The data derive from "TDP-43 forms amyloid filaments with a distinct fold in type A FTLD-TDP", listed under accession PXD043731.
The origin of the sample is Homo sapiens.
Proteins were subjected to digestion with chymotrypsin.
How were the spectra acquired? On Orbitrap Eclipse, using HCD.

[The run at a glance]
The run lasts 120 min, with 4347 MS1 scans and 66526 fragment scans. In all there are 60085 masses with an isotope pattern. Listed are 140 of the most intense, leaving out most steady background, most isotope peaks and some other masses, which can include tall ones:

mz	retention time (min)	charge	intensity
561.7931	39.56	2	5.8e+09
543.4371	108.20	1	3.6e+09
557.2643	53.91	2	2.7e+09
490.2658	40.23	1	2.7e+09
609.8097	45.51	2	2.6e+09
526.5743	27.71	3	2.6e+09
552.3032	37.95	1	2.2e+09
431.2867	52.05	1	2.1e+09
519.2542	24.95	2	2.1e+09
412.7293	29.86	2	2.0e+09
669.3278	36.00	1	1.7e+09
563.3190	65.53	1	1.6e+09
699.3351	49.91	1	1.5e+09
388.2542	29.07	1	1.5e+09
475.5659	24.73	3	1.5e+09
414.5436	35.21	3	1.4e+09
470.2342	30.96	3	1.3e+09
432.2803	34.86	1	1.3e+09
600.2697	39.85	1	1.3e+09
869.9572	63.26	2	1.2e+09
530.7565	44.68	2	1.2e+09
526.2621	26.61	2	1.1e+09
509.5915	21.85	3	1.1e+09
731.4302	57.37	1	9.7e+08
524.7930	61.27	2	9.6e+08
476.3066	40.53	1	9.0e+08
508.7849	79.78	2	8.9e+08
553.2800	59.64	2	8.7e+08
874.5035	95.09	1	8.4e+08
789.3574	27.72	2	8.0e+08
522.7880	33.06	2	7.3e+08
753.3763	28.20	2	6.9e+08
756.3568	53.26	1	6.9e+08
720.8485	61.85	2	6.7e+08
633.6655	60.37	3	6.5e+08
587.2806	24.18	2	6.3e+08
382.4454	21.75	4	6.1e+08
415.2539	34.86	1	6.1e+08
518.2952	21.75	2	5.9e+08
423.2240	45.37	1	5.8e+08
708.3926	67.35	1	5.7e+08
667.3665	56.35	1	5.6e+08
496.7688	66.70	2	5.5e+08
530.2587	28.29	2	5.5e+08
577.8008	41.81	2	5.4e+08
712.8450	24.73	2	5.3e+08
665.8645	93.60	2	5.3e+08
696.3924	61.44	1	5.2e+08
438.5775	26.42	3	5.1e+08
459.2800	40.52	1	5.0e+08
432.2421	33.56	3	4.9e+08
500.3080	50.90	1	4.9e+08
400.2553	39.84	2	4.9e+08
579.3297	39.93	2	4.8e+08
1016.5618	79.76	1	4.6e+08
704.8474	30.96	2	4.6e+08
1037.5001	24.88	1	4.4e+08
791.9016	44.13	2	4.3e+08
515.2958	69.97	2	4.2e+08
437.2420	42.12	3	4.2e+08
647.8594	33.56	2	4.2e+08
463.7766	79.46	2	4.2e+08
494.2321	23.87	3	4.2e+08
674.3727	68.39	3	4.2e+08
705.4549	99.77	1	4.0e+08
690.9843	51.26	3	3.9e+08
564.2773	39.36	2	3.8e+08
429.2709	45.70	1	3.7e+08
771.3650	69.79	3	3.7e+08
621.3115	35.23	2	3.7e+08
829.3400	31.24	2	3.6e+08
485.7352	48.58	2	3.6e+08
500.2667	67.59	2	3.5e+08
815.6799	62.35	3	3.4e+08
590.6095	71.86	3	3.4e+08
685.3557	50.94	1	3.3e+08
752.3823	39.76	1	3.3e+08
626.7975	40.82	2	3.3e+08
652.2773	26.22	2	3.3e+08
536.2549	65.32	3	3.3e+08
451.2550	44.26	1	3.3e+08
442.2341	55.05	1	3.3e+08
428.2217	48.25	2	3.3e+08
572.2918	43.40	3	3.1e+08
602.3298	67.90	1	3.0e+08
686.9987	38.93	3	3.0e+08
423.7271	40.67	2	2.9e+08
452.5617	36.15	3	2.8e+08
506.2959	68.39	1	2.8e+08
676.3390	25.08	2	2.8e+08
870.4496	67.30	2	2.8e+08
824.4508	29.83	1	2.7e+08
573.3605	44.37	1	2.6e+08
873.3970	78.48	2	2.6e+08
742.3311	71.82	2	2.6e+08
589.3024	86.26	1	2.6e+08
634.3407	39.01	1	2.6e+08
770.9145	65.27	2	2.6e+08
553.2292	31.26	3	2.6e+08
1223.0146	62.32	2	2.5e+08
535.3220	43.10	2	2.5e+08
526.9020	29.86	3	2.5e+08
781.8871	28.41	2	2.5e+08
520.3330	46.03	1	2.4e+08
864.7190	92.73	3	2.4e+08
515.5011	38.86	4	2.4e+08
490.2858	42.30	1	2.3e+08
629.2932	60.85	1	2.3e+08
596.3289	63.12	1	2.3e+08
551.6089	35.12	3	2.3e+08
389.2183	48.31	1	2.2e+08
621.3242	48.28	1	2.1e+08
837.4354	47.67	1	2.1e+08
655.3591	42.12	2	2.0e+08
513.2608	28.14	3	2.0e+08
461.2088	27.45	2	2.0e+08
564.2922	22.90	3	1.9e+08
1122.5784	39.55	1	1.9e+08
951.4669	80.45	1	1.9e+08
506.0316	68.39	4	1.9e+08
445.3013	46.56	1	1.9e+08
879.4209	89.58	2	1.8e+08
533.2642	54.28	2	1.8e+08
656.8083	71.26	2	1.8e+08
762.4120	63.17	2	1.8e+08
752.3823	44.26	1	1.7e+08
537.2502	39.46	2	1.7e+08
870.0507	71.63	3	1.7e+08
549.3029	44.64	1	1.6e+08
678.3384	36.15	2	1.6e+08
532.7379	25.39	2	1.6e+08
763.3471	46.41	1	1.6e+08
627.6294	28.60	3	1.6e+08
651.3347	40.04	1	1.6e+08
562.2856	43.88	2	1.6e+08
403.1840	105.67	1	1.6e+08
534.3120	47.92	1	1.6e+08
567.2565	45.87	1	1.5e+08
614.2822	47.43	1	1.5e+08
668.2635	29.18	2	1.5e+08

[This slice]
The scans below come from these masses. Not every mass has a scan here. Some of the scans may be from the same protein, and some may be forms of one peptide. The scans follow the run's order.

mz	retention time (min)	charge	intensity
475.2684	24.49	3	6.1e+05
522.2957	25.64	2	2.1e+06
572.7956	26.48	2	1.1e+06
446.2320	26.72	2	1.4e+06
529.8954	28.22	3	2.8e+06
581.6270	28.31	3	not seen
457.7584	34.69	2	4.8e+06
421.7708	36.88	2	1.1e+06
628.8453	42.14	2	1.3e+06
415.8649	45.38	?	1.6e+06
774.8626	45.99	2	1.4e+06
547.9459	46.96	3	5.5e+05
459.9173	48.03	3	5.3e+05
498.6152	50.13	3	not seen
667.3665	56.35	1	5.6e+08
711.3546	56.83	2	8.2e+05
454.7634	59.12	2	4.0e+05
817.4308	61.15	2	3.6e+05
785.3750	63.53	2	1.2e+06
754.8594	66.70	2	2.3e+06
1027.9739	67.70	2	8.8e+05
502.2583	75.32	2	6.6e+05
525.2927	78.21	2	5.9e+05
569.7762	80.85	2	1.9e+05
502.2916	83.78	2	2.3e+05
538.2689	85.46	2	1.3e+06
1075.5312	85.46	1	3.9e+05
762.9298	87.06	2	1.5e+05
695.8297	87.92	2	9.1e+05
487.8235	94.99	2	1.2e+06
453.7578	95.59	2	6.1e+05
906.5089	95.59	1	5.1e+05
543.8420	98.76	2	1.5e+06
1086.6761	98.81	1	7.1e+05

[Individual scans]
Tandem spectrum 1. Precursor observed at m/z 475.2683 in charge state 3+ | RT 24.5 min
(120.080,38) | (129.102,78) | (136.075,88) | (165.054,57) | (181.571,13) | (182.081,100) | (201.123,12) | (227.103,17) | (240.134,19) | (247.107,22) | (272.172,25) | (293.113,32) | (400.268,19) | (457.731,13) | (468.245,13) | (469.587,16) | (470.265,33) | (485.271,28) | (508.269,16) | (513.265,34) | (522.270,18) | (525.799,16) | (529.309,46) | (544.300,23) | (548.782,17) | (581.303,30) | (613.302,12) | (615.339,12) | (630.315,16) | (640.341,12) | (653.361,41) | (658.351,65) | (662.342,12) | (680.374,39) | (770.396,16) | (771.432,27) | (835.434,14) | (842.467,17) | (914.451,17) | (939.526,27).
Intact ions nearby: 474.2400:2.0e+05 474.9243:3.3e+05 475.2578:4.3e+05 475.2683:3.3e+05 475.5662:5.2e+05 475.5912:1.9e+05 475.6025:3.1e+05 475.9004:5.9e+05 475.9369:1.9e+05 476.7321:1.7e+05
Candidate: KQDLPALEEKPR 99%
Source protein: Heat shock 70 kDa protein 4 (HSPA4, P34932)
Fragment ions: 120.080 [b2-H2O++], 240.134 [b2-NH3], 272.172 [y2], 400.268 [y3], 468.245 [b4-NH3], 470.265 [y8++], 485.271 [b4], 529.309 [y4], 640.341 [y5-H2O], 653.361 [b6], 658.351 [y5], 771.432 [y6], 842.467 [y7], 939.526 [y8]

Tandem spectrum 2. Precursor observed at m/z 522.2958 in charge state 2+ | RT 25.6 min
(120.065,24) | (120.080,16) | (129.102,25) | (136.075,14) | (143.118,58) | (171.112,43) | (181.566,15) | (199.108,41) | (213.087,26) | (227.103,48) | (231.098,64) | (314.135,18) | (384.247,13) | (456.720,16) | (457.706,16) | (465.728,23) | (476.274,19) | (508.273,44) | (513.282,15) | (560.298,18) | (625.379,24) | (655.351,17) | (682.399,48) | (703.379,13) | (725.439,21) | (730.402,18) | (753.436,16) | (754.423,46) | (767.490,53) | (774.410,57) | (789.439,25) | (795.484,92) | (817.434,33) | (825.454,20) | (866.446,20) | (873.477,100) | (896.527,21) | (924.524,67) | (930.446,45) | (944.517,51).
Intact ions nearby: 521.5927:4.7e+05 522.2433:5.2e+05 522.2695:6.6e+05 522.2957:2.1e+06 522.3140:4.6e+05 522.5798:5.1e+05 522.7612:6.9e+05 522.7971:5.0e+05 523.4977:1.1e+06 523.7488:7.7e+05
Candidate: VAVARAGGIET 99%
Source protein: Heat shock 70 kDa protein 4 (HSPA4, P34932)
Fragment ions: 120.065 [y1], 143.118 [a2], 171.112 [b2], 231.098 [y2-H2O], 625.379 [b7], 682.399 [b8], 703.379 [y7], 767.490 [a9], 774.410 [y8], 795.484 [b9], 873.477 [y9], 896.527 [a10], 924.524 [b10], 944.517 [y10]

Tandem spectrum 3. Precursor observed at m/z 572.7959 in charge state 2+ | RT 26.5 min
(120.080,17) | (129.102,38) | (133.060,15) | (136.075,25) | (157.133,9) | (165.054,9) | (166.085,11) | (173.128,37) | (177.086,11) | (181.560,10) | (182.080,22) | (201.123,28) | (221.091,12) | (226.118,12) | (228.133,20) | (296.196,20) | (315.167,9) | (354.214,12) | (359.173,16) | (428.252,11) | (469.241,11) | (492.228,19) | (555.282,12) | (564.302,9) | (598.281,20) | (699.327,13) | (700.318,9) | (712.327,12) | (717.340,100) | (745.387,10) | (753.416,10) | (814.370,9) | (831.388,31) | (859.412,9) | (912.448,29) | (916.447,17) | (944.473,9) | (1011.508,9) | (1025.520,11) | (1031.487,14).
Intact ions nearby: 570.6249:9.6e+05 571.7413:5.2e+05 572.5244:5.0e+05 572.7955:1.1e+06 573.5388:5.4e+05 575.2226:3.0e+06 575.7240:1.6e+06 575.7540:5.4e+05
Candidate: LSINPQKDET 99%
Source protein: Alpha-centractin (ACTR1A, P61163)
Fragment ions: 173.128 [a2], 201.123 [b2], 226.118 [internal-PQ], 228.133 [internal-IN], 296.196 [b3-H2O], 315.167 [internal-SIN], 354.214 [internal-PQK], 359.173 [y6++], 428.252 [b4], 469.241 [internal-PQKD], 492.228 [y4], 598.281 [internal-PQKDE], 699.327 [y6-H2O], 700.318 [y6-NH3], 717.340 [y6], 814.370 [y7-NH3], 831.388 [y7], 944.473 [y8], 1025.520 [b9], 1031.487 [y9]

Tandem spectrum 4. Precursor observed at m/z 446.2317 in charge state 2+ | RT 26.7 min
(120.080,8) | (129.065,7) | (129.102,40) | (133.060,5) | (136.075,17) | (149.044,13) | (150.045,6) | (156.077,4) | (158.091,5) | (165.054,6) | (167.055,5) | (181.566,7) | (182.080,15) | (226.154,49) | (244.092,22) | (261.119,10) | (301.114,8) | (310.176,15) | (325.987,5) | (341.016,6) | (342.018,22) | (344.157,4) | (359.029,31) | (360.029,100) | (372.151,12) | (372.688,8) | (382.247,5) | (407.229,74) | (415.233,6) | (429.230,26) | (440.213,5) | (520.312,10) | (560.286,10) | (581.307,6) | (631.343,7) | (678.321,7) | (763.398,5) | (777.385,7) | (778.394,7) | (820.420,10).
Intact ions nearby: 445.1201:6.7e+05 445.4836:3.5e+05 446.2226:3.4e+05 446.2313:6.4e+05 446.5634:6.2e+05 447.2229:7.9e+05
Candidate: AGDQIPKY 99%
Source protein: Alpha-centractin (ACTR1A, P61163) (or a close relative)
Fragment ions: 129.065 [b2], 136.075 [imm(Y)], 182.080 [y1], 244.092 [b3], 301.114 [internal-GDQ], 310.176 [y2], 344.157 [a4], 372.151 [b4], 407.229 [y3], 520.312 [y4], 631.343 [y5-NH3], 763.398 [y6], 820.420 [y7]

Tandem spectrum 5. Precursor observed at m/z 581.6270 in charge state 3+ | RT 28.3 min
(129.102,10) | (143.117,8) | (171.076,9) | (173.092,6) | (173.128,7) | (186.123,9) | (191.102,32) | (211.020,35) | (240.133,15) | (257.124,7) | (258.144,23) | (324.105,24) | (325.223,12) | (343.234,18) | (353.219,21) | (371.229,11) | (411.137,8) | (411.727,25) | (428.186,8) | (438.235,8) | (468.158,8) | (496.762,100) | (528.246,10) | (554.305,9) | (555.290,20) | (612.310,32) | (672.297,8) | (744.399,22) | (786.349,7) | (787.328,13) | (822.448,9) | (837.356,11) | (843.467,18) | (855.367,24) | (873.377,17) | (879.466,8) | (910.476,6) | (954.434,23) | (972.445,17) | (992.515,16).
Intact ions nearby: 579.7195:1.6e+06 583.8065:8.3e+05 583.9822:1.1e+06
Candidate: ASGRTTGIVLDSGDGVTH 85% or another sequence or form 15%
Fragment ions: 257.124 [y2], 528.246 [y5], 672.297 [y7], 744.399 [b8], 787.328 [y8], 843.467 [b9]

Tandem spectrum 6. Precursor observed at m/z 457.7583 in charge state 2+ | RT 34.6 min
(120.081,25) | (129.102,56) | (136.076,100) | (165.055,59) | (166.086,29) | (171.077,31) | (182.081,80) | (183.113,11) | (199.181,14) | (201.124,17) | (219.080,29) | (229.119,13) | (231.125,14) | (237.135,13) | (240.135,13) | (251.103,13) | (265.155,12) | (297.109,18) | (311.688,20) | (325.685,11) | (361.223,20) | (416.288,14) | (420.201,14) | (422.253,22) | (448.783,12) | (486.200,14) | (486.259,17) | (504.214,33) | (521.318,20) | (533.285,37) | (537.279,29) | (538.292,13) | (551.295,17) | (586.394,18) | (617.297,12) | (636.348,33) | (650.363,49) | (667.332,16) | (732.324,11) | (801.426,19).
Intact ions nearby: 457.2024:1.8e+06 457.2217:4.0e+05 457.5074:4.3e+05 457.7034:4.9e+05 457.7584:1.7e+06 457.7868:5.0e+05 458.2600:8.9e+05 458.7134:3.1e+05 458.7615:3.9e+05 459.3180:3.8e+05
Candidate: LDGKHVVF 99%
Source protein: Peptidyl-prolyl cis-trans isomerase A (PPIA, P62937) (or a close relative)
Fragment ions: 120.081 [imm(F)], 166.086 [y1], 201.124 [a2], 229.119 [b2], 265.155 [y2], 325.685 [b6++], 422.253 [internal-GKHV], 533.285 [b5-H2O], 551.295 [b5], 650.363 [b6], 801.426 [y7]

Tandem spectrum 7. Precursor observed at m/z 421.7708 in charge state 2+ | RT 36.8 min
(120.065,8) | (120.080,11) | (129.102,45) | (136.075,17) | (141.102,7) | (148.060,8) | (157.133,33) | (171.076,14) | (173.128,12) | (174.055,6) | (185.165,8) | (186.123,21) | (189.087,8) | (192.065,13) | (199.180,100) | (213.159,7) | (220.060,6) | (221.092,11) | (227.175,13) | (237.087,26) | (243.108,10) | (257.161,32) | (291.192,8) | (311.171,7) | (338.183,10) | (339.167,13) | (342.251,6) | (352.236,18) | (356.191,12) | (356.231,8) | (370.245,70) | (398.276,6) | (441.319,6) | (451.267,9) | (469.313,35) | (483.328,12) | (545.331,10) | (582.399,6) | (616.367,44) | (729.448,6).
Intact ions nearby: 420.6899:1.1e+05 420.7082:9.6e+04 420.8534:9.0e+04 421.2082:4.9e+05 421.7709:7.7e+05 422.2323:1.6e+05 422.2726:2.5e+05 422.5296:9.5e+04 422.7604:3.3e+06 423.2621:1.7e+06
Candidate: LIAGKIVE 95%
Source protein: Excitatory amino acid transporter 1 (SLC1A3, P43003)
Fragment ions: 148.060 [y1], 199.180 [a2], 227.175 [b2], 257.161 [internal-AGK], 370.245 [internal-IAGK], 398.276 [internal-GKIV], 483.328 [b5], 545.331 [y5], 616.367 [y6], 729.448 [y7]

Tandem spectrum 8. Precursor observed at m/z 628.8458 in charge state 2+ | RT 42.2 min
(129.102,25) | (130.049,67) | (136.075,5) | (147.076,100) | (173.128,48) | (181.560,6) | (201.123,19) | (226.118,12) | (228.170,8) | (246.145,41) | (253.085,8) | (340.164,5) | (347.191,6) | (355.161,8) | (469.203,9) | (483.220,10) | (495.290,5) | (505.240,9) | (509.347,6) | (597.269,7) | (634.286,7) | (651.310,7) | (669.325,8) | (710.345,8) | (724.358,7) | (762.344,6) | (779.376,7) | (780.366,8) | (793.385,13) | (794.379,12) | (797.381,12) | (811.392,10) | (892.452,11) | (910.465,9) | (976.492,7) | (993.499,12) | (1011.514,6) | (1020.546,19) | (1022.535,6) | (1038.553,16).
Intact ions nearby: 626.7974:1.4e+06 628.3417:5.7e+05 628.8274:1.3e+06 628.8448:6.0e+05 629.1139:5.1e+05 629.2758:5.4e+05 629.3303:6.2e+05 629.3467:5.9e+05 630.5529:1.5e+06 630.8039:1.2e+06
Candidate: KVPAINVNDSVT 85% or another sequence or form 15%
Source protein: Adenosylhomocysteinase (AHCY, P23526)
Fragment ions: 201.123 [y2-H2O], 228.170 [b2], 509.347 [b5], 1011.514 [y10-H2O], 1020.546 [b10-H2O], 1038.553 [b10]

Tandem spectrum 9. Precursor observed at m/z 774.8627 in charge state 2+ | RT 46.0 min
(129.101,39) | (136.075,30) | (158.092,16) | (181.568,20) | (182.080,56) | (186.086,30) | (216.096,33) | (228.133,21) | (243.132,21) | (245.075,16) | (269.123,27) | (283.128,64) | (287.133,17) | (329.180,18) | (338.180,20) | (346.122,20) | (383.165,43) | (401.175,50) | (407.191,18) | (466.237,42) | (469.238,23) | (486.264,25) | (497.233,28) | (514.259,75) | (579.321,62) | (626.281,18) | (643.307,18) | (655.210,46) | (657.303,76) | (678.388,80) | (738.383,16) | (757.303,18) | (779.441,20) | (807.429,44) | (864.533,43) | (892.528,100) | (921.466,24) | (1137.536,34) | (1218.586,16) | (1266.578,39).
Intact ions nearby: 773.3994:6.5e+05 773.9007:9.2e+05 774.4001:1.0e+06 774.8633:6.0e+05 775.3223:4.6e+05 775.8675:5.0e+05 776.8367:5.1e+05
Candidate: SIHQLVENTDETY 99%
Source protein: Tubulin beta-3 chain (TUBB3, Q13509)
Fragment ions: 136.075 [imm(Y)], 182.080 [y1], 283.128 [y2], 338.180 [b3], 346.122 [internal-TDE], 466.237 [b4], 579.321 [b5], 678.388 [b6], 807.429 [b7], 921.466 [b8], 1137.536 [b10], 1266.578 [b11]

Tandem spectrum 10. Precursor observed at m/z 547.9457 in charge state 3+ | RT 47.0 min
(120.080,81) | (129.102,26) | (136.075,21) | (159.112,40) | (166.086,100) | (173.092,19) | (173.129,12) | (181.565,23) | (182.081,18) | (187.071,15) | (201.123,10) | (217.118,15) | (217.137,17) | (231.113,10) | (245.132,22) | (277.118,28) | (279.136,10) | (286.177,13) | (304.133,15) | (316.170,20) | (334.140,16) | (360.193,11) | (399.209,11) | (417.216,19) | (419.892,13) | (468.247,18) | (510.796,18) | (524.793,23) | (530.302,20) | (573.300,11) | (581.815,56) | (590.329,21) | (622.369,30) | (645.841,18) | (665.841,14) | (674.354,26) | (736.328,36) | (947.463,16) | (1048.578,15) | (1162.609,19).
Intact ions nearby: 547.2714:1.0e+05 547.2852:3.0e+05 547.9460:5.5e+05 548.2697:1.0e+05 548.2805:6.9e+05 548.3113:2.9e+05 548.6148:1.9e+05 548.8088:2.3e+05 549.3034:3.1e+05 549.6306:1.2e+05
Candidate: SVKLGHPDTLNQGEF 99%
Source protein: Protein S100-A9 (S100A9, P06702)
Fragment ions: 120.080 [imm(F)], 159.112 [a2], 166.086 [y1], 187.071 [internal-GE], 277.118 [y2-H2O], 334.140 [y3-H2O], 468.247 [b9++], 524.793 [b10++], 573.300 [b11-NH3++], 581.815 [b11++], 622.369 [b6], 645.841 [b12++], 665.841 [b13-NH3++], 674.354 [b13++], 1048.578 [b10], 1162.609 [b11]

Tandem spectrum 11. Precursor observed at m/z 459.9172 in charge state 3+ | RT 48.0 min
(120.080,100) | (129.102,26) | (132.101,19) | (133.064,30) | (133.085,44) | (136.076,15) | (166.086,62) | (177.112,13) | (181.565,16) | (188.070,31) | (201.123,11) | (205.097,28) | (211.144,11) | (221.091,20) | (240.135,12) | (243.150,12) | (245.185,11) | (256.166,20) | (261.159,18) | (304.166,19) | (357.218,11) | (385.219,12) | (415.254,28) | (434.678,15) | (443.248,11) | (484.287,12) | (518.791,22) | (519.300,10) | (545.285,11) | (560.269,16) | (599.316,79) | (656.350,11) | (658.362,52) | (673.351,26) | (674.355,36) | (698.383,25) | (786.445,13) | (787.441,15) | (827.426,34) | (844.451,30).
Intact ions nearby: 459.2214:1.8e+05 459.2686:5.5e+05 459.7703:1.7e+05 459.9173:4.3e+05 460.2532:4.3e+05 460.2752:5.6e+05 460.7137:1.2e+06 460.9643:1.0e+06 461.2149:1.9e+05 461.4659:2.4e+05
Candidate: VREVDVEKVSAF 99%
Source protein: Guanine nucleotide-binding protein G(q) subunit alpha (GNAQ, P50148)
Fragment ions: 120.080 [b2-NH3++], 166.086 [y1], 385.219 [b3], 484.287 [b4], 518.791 [b9-H2O++], 599.316 [b5], 698.383 [b6], 827.426 [b7]

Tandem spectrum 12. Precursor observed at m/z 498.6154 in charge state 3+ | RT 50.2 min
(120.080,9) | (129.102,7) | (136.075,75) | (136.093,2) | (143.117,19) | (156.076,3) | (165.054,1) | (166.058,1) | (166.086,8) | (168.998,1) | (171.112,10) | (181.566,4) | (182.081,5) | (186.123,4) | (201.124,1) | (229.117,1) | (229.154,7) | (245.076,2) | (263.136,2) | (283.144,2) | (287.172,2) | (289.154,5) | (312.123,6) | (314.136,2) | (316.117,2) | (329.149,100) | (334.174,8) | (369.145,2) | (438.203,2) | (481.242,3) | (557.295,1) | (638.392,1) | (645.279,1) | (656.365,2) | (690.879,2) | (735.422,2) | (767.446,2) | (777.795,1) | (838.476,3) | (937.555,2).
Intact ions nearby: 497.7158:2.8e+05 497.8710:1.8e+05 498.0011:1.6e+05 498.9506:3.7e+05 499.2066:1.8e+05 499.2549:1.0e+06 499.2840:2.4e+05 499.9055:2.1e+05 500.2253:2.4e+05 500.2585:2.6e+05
Candidate: KLDEAVAEAHLGKL 90%
Source protein: Adenosylhomocysteinase (AHCY, P23526)
Fragment ions: 557.295 [b5], 638.392 [y6], 656.365 [b6], 767.446 [y7], 838.476 [y8], 937.555 [y9]

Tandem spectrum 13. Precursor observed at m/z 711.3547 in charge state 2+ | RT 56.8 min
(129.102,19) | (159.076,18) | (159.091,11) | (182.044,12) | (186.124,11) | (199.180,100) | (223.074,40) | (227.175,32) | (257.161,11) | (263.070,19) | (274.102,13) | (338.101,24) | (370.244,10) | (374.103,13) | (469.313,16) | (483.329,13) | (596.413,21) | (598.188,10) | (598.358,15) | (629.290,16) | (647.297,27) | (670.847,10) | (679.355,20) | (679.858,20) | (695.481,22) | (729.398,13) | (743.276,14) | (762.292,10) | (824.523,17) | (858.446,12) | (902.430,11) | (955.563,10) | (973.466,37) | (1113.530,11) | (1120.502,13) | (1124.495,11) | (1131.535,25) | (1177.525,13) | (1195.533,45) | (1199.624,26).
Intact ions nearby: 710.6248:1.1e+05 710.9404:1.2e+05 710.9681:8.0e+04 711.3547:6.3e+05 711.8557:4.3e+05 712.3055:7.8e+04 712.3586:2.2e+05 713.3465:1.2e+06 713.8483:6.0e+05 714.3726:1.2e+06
Relative to scan 7, the neutral mass is about 579.17 Da heavier. Shared peaks include scan 7's b2 and b5. Shifted by that mass: scan 7's y5 to 1124.495 (y10 here), y6 to 1195.533 (y11 here).
Candidate: LIAGKIVEMEDM[+15.9949]G 99%
Source protein: Excitatory amino acid transporter 1 (SLC1A3, P43003)
Fragment ions: 159.076 [y2-CH4SO], 186.124 [internal-GK], 199.180 [a2], 223.074 [y2], 227.175 [b2], 257.161 [internal-AGK], 263.070 [internal-DM[+15.9949]], 274.102 [y3-CH4SO], 338.101 [y3], 370.244 [internal-IAGK], 483.329 [b5], 596.413 [b6], 598.188 [y5], 679.355 [precursor-CH4SO++], 679.858 [precursor-CH4SO++ M+1], 695.481 [b7], 762.292 [y7-CH4SO], 824.523 [b8], 955.563 [b9], 1124.495 [y10], 1131.535 [y11-CH4SO], 1177.525 [y11-H2O], 1195.533 [y11], 1199.624 [b11]

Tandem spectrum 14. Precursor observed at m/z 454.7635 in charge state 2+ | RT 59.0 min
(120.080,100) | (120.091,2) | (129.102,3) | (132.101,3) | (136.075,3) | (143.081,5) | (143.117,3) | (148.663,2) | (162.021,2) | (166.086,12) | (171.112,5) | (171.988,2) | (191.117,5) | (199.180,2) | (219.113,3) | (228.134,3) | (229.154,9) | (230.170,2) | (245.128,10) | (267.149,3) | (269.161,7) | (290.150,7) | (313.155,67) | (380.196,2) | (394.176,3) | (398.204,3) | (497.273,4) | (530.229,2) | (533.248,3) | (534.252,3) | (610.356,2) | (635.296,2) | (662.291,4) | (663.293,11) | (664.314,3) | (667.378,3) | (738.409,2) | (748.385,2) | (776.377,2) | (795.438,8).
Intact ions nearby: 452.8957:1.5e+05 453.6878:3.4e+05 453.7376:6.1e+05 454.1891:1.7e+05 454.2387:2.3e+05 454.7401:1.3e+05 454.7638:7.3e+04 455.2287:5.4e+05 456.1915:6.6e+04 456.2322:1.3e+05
Candidate: LGAGIVEHL 90%
Source protein: Excitatory amino acid transporter 1 (SLC1A3, P43003)
Fragment ions: 132.101 [y1], 143.117 [a2], 171.112 [b2], 269.161 [y2], 380.196 [y3-H2O], 398.204 [y3], 497.273 [y4], 610.356 [y5], 667.378 [y6], 738.409 [y7], 795.438 [y8]

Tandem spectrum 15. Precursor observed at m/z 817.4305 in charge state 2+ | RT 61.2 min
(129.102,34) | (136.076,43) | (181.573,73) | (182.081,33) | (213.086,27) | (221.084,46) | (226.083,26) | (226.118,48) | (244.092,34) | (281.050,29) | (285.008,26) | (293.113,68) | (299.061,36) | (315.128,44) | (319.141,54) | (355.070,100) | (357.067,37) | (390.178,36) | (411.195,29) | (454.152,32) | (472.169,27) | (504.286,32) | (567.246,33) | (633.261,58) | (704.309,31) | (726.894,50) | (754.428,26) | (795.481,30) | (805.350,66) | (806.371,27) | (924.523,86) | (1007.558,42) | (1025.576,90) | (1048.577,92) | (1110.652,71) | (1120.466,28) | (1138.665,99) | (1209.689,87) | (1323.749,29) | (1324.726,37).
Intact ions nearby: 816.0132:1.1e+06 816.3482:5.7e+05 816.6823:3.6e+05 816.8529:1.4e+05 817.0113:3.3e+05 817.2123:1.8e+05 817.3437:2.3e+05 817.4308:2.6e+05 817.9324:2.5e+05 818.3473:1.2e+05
Candidate: VAVARAGGIETIANEY 90%
Source protein: Heat shock 70 kDa protein 4 (HSPA4, P34932)
Fragment ions: 136.076 [imm(Y)], 182.081 [y1], 293.113 [y2-H2O], 315.128 [internal-ANE], 504.286 [b11-H2O++], 726.894 [b15++], 795.481 [b9], 924.523 [b10], 1007.558 [b11-H2O], 1025.576 [b11], 1138.665 [b12], 1209.689 [b13], 1323.749 [b14]

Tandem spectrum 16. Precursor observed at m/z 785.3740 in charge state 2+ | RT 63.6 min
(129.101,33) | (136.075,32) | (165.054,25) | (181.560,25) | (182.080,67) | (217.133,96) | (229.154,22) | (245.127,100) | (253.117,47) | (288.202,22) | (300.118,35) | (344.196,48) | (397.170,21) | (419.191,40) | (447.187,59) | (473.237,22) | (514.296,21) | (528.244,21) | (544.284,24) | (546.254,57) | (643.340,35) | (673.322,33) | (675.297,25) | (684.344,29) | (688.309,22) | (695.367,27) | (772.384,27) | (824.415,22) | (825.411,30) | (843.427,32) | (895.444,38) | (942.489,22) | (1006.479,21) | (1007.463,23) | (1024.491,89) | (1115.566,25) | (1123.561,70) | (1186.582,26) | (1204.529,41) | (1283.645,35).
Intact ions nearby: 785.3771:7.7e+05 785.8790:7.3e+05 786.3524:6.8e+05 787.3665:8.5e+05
Candidate: SDPFVEAEKSNLAY 99%
Source protein: Heat shock 70 kDa protein 4 (HSPA4, P34932)
Fragment ions: 136.075 [imm(Y)], 182.080 [y1], 217.133 [internal-PF-CO], 245.127 [internal-PF], 253.117 [y2], 300.118 [b3], 344.196 [internal-PFV], 419.191 [a4], 447.187 [b4], 473.237 [internal-PFVE], 528.244 [b5-H2O], 546.254 [b5], 673.322 [internal-PFVEAE], 675.297 [b6], 684.344 [y12++], 695.367 [y6], 824.415 [y7], 895.444 [y8], 1006.479 [y9-H2O], 1007.463 [y9-NH3], 1024.491 [y9], 1123.561 [y10]

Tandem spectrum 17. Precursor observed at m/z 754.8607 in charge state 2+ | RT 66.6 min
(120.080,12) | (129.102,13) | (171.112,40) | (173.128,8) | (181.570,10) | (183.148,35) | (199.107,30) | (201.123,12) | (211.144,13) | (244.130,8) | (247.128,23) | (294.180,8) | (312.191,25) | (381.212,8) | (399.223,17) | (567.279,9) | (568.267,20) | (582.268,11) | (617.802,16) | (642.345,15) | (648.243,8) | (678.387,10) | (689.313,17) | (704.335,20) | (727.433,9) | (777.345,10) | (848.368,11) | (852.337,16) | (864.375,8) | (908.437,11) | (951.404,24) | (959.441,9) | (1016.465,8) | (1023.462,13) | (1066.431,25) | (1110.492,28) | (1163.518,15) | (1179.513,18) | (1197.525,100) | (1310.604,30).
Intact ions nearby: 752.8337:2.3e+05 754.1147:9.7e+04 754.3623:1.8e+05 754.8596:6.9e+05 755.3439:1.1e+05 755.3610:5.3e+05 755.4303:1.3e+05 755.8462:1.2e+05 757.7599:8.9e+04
Candidate: TPISSDDDKGFVDL 99%
Source protein: NADH-cytochrome b5 reductase 3 (CYB5R3, P00387)
Fragment ions: 120.080 [imm(F)], 171.112 [a2], 173.128 [internal-IS-CO], 183.148 [internal-PI-CO], 199.107 [b2], 201.123 [internal-IS], 211.144 [internal-PI], 244.130 [internal-DK], 247.128 [y2], 294.180 [b3-H2O], 312.191 [b3], 381.212 [b4-H2O], 399.223 [b4], 582.268 [b11++], 678.387 [y6], 689.313 [b13++], 704.335 [y13++], 908.437 [y8], 959.441 [b9], 1023.462 [y9], 1110.492 [y10], 1163.518 [b11], 1179.513 [y11-H2O], 1197.525 [y11], 1310.604 [y12]

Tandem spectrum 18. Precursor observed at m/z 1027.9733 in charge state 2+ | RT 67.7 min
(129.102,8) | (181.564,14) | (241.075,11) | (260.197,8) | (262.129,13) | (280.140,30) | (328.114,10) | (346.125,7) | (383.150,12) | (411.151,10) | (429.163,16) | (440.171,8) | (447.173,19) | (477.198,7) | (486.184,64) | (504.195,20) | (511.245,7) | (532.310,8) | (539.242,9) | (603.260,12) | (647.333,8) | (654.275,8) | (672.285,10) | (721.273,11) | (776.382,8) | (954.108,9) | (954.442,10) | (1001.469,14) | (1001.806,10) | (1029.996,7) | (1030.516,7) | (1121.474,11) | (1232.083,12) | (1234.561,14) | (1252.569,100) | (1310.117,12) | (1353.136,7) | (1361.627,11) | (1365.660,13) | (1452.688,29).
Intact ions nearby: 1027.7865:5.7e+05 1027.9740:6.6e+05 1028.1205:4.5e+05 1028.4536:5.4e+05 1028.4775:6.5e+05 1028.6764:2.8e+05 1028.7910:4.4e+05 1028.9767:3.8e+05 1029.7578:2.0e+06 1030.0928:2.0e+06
Candidate: [+42.0106]-STDTGVSLPSYEEDQGSKL 99%
Source protein: HIG1 domain family member 1A, mitochondrial (HIGD1A, Q9Y241)
Fragment ions: 260.197 [y2], 328.114 [b3-H2O], 346.125 [b3], 429.163 [b4-H2O], 447.173 [b4], 477.198 [internal-PSYE], 486.184 [b5-H2O], 504.195 [b5], 532.310 [y5], 603.260 [b6], 647.333 [y6], 672.285 [b7-H2O], 721.273 [internal-PSYEED], 776.382 [y7], 954.442 [y18-H2O++], 1234.561 [y11-H2O], 1252.569 [y11], 1365.660 [y12], 1452.688 [y13]

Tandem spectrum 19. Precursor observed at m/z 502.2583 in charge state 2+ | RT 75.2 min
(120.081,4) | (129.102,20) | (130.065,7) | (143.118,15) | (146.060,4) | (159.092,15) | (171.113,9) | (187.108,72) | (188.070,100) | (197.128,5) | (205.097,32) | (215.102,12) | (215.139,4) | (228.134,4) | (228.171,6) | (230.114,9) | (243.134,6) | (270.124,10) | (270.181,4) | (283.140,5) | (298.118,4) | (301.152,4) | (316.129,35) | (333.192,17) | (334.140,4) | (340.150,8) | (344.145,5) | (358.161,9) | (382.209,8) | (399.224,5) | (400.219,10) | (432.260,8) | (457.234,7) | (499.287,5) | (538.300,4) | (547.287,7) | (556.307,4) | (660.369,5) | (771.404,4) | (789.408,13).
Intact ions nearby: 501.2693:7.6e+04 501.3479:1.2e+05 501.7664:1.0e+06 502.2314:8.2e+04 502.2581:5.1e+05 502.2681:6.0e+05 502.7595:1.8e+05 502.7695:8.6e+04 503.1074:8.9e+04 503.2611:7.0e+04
Candidate: DVEIDVKW 99%
Source protein: Adenosylhomocysteinase (AHCY, P23526)
Fragment ions: 159.092 [imm(W)], 187.108 [a2], 205.097 [y1], 215.102 [b2], 215.139 [internal-EI-CO], 228.171 [internal-VK], 243.134 [internal-EI], 333.192 [y2], 340.150 [internal-EID-H2O], 344.145 [b3], 358.161 [internal-EID], 432.260 [y3], 457.234 [b4], 547.287 [y4], 660.369 [y5], 771.404 [y6-H2O], 789.408 [y6]

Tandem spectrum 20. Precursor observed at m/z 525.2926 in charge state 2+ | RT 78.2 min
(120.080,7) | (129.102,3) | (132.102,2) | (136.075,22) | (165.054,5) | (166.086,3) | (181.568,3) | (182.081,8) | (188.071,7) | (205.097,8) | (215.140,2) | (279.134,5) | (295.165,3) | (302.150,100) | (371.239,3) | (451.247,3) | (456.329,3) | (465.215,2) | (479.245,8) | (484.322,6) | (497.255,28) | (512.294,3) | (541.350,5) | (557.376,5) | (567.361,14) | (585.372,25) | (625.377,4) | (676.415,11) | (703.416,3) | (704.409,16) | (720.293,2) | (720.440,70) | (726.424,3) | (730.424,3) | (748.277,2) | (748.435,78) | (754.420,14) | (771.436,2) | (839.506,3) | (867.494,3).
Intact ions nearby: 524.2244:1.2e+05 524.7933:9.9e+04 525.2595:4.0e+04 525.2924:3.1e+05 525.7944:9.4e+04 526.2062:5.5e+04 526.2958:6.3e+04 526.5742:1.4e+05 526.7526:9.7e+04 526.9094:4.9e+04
Candidate: RTIITYPW 98%
Source protein: Guanine nucleotide-binding protein G(q) subunit alpha (GNAQ, P50148) (or a close relative)
Fragment ions: 136.075 [imm(Y)], 205.097 [y1], 215.140 [internal-TI], 302.150 [y2], 371.239 [b3], 456.329 [a4], 465.215 [y3], 484.322 [b4], 557.376 [a5], 567.361 [b5-H2O], 585.372 [b5], 720.440 [a6], 730.424 [b6-H2O], 748.435 [b6]

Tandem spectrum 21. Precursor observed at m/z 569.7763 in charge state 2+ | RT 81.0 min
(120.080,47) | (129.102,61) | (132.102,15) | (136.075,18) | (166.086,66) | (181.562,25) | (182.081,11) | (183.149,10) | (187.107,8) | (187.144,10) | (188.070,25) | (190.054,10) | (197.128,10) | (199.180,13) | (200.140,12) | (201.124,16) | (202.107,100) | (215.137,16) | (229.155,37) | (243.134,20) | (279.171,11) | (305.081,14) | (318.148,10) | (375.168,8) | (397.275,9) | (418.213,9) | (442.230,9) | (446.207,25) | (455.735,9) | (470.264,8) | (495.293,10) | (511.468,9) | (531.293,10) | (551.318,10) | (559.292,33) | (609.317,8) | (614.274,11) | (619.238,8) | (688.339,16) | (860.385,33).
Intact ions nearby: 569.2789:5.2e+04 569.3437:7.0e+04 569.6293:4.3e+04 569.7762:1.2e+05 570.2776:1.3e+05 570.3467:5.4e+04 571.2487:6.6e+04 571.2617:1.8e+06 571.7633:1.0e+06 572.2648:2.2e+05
Candidate: VM[+15.9949]AGALEGDIF 75% or VM[+15.9949]AGALEGDLF 20%
Source protein: Alpha-centractin (ACTR1A, P61163) (or a close relative)
Fragment ions (best match): 120.080 [imm(F)], 166.086 [y1], 279.171 [y2], 318.148 [b3], 375.168 [b4], 418.213 [a5], 446.207 [b5], 495.293 [b6-CH4SO], 531.293 [a6], 559.292 [b6], 688.339 [b7], 860.385 [b9]

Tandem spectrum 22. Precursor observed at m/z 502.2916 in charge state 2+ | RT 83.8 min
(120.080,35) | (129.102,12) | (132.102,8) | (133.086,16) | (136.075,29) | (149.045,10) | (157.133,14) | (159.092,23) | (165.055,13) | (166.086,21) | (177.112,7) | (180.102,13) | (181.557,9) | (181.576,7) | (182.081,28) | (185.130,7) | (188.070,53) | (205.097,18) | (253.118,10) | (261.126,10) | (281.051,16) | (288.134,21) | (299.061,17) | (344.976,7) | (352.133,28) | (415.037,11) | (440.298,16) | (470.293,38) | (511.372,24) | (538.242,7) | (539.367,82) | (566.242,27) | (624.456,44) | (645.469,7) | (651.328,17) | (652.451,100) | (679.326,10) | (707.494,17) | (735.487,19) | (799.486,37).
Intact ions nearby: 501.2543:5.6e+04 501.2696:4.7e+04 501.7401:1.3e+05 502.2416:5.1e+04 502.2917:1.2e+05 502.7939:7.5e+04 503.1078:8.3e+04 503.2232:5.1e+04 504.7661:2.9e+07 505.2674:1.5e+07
Candidate: RLVAVIM[+15.9949]W 95%
Source protein: Excitatory amino acid transporter 1 (SLC1A3, P43003)
Fragment ions: 159.092 [imm(W)], 205.097 [y1], 288.134 [y2-CH4SO], 352.133 [y2], 440.298 [b4], 470.293 [precursor-CH4SO++], 511.372 [a5], 539.367 [b5], 624.456 [a6], 652.451 [b6], 735.487 [b7-CH4SO], 799.486 [b7]

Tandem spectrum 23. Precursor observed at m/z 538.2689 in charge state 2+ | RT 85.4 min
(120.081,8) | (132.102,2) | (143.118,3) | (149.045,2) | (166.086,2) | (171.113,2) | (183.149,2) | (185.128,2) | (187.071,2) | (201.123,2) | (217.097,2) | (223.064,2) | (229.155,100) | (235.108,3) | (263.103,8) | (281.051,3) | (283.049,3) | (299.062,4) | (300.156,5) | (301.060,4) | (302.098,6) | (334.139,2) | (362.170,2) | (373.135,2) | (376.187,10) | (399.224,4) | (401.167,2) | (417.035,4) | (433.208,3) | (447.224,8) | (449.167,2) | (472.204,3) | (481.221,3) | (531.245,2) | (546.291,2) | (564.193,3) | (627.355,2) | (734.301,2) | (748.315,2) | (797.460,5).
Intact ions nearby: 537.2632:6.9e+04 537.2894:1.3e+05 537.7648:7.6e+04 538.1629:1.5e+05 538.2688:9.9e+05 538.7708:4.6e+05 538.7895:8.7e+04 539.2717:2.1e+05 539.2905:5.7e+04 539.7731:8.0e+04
Candidate: FDIAVDGEPL 99%
Source protein: Peptidyl-prolyl cis-trans isomerase A (PPIA, P62937)
Fragment ions: 120.081 [imm(F)], 132.102 [y1], 143.118 [internal-AV-CO], 171.113 [internal-AV], 185.128 [internal-IA], 187.071 [internal-GE], 229.155 [y2], 235.108 [a2], 263.103 [b2], 300.156 [internal-DIA], 302.098 [internal-DGE], 376.187 [b3], 399.224 [internal-DIAV], 401.167 [internal-VDGE], 447.224 [b4], 546.291 [b5]

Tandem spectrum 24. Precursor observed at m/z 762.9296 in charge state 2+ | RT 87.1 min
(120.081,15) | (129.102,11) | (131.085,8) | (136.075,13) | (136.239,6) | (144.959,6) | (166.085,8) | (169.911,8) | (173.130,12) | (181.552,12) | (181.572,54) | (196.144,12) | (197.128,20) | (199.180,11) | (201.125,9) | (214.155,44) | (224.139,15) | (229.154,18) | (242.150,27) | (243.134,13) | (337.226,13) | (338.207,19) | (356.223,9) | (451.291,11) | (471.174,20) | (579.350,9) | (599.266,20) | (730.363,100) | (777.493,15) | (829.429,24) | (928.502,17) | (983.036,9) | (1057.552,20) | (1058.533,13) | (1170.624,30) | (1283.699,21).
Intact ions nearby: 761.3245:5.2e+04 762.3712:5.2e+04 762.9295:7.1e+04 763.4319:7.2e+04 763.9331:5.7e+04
Candidate: QIILEVVPEEDKL 99%
Source protein: Cystine/glutamate transporter (SLC7A11, Q9UPY5)
Fragment ions: 197.128 [internal-VP], 214.155 [a2], 224.139 [b2-H2O], 242.150 [b2], 243.134 [internal-LE], 337.226 [b3-H2O], 338.207 [b3-NH3], 451.291 [b4-NH3], 471.174 [internal-PEED], 579.350 [b5-H2O], 599.266 [internal-PEEDK], 730.363 [y6], 777.493 [b7-H2O], 829.429 [y7], 928.502 [y8], 1170.624 [y10], 1283.699 [y11]

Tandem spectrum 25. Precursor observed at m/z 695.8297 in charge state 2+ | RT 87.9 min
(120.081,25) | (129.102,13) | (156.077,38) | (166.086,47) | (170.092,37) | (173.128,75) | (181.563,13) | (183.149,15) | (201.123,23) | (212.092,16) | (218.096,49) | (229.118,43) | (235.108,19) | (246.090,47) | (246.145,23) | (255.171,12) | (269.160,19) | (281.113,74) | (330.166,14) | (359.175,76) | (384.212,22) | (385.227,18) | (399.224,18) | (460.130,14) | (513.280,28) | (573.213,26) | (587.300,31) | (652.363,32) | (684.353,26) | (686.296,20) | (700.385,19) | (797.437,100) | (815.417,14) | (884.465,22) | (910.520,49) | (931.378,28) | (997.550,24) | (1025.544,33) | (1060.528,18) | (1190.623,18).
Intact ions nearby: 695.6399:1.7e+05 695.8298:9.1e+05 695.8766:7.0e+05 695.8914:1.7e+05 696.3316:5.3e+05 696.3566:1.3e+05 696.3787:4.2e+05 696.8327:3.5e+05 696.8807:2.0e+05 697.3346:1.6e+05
Candidate: NMILDDGGDLTNL 90%
Source protein: Adenosylhomocysteinase (AHCY, P23526)
Fragment ions: 218.096 [a2], 229.118 [y2-NH3], 246.090 [b2], 246.145 [y2], 330.166 [y3-NH3], 359.175 [b3], 931.378 [b9]

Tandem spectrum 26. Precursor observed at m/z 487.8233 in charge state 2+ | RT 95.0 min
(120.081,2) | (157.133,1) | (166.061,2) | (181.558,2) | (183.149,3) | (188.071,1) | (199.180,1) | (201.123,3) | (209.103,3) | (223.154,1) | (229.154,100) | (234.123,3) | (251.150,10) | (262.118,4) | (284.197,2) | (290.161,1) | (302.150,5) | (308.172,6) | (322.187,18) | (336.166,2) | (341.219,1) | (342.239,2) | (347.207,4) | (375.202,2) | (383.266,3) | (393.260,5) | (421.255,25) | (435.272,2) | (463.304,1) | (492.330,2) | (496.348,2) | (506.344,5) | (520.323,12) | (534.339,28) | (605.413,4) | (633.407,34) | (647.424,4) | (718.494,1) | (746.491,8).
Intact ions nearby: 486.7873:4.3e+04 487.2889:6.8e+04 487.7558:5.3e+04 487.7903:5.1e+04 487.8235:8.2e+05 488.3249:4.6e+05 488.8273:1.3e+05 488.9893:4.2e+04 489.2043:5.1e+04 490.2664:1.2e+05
Candidate: IHAVIVLPL 90% or IHGLLVLPL 5%
Source protein: Excitatory amino acid transporter 1 (SLC1A3, P43003)
Fragment ions (best match): 209.103 [internal-HA], 223.154 [a2], 229.154 [y2], 251.150 [b2], 284.197 [internal-AVI], 308.172 [internal-HAV], 322.187 [b3], 342.239 [y3], 383.266 [internal-AVIV], 393.260 [a4], 421.255 [b4], 506.344 [a5], 534.339 [b5], 605.413 [a6], 633.407 [b6], 718.494 [a7], 746.491 [b7]

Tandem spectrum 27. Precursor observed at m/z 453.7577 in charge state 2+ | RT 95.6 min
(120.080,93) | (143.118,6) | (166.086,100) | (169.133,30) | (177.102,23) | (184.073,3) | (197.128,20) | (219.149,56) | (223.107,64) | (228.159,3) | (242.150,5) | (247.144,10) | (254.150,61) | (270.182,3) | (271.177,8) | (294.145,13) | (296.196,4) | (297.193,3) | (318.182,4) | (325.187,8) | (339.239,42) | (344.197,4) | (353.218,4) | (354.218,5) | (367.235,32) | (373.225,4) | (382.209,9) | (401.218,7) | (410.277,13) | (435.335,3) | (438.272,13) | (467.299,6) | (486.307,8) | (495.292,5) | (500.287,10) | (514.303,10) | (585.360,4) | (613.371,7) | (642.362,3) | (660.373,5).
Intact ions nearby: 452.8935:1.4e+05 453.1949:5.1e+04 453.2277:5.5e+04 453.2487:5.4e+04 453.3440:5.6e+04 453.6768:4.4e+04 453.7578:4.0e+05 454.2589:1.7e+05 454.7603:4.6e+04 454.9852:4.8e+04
Candidate: FVPVGIAGF 99%
Source protein: HIG1 domain family member 1A, mitochondrial (HIGD1A, Q9Y241)
Fragment ions: 120.080 [imm(F)], 166.086 [y1], 169.133 [internal-VP-CO], 197.128 [internal-VP], 219.149 [a2], 223.107 [y2], 242.150 [internal-GIA], 247.144 [b2], 254.150 [internal-PVG], 270.182 [internal-VGI], 294.145 [y3], 296.196 [internal-VPV], 344.197 [b3], 353.218 [internal-VPVG], 367.235 [internal-PVGI], 438.272 [internal-PVGIA], 495.292 [internal-PVGIAG], 500.287 [b5], 613.371 [b6], 660.373 [y7]

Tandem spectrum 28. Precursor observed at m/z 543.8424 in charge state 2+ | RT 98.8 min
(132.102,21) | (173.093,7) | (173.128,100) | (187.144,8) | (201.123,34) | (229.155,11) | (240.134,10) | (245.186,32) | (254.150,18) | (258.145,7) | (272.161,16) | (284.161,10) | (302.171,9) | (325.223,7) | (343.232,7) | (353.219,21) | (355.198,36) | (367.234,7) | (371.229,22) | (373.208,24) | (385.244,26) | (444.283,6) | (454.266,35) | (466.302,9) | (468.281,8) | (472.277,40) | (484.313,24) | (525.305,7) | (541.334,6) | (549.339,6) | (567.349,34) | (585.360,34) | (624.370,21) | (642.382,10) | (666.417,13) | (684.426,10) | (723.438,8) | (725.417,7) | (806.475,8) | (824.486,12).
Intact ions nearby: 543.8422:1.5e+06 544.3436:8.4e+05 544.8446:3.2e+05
Candidate: TVTAVIVGTIL 99%
Source protein: Excitatory amino acid transporter 1 (SLC1A3, P43003)
Fragment ions: 132.102 [y1], 173.093 [internal-TA], 173.128 [a2], 201.123 [b2], 240.134 [internal-VGT-H2O], 245.186 [y2], 254.150 [internal-VTA-H2O], 258.145 [internal-VGT], 272.161 [internal-VTA], 284.161 [b3-H2O], 302.171 [b3], 355.198 [b4-H2O], 371.229 [internal-VTAV], 373.208 [b4], 385.244 [y4-H2O], 444.283 [a5], 454.266 [b5-H2O], 472.277 [b5], 484.313 [y5-H2O], 567.349 [b6-H2O], 585.360 [b6], 666.417 [b7-H2O], 684.426 [b7], 723.438 [b8-H2O], 824.486 [b9-H2O]

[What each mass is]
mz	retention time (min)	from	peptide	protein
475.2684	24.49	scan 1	KQDLPALEEKPR	HSPA4
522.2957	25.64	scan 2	VAVARAGGIET	HSPA4
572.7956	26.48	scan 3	LSINPQKDET	ACTR1A
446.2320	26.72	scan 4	AGDQIPKY	ACTR1A (or a close relative)
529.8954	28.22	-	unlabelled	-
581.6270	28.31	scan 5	ASGRTTGIVLDSGDGVTH	-
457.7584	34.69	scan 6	LDGKHVVF	PPIA (or a close relative)
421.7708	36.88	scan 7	LIAGKIVE	SLC1A3
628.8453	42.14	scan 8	KVPAINVNDSVT	AHCY
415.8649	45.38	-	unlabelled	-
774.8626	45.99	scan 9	SIHQLVENTDETY	TUBB3
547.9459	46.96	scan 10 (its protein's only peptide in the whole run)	SVKLGHPDTLNQGEF	S100A9 (rests on one peptide)
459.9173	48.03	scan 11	VREVDVEKVSAF	GNAQ
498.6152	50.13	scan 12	KLDEAVAEAHLGKL	AHCY
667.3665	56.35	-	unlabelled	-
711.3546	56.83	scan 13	LIAGKIVEMEDM[+15.9949]G	SLC1A3
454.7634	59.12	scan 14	LGAGIVEHL	SLC1A3
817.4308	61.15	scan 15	VAVARAGGIETIANEY	HSPA4
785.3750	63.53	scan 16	SDPFVEAEKSNLAY	HSPA4
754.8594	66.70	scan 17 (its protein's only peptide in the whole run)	TPISSDDDKGFVDL	CYB5R3 (rests on one peptide)
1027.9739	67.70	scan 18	[+42.0106]-STDTGVSLPSYEEDQGSKL	HIGD1A
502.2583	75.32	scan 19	DVEIDVKW	AHCY
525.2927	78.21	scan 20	RTIITYPW	GNAQ (or a close relative)
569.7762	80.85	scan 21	VM[+15.9949]AGALEGDIF (I or L uncertain)	ACTR1A (or a close relative)
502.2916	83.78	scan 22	RLVAVIM[+15.9949]W	SLC1A3
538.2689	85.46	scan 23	FDIAVDGEPL	PPIA
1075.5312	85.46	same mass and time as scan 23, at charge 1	FDIAVDGEPL	PPIA
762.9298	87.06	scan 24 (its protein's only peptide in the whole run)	QIILEVVPEEDKL	SLC7A11 (rests on one peptide)
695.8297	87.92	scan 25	NMILDDGGDLTNL	AHCY
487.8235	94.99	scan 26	IHAVIVLPL	SLC1A3
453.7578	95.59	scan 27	FVPVGIAGF	HIGD1A
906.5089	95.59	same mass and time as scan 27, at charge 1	FVPVGIAGF	HIGD1A
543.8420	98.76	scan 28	TVTAVIVGTIL	SLC1A3
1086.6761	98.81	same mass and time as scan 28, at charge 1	TVTAVIVGTIL	SLC1A3

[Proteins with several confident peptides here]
- Scans 1, 2, 15 and 16: 4 peptides of Heat shock 70 kDa protein 4 (HSPA4, P34932). These scans cover residues 15-30, 76-89 and 185-196 of its 840 residues.
- Scans 3, 4 and 21: 3 peptides of Alpha-centractin (ACTR1A, P61163). These scans cover residues 26-33, 47-57 and 224-233 of its 376 residues. 2 of the peptides could also come from a close relative.
- Scans 6 and 23: 2 peptides of Peptidyl-prolyl cis-trans isomerase A (PPIA, P62937). These scans cover residues 8-17 and 122-129 of its 165 residues. 1 of the peptides could also come from a close relative.
- Scans 7, 13, 14, 22, 26 and 28: 6 peptides of Excitatory amino acid transporter 1 (SLC1A3, P43003). These scans cover residues 54-64, 280-287, 296-308, 327-335 and 489-497 of its 542 residues.
- Scans 8, 12, 19 and 25: 4 peptides of Adenosylhomocysteinase (AHCY, P23526). These scans cover residues 126-138, 174-185, 303-310 and 389-402 of its 432 residues.
- Scans 11 and 20: 2 peptides of Guanine nucleotide-binding protein G(q) subunit alpha (GNAQ, P50148). These scans cover residues 113-124 and 256-263 of its 359 residues. 1 of the peptides could also come from a close relative.
- Scans 18 and 27: 2 peptides of HIG1 domain family member 1A, mitochondrial (HIGD1A, Q9Y241). These scans cover residues 2-20 and 29-37 of its 93 residues.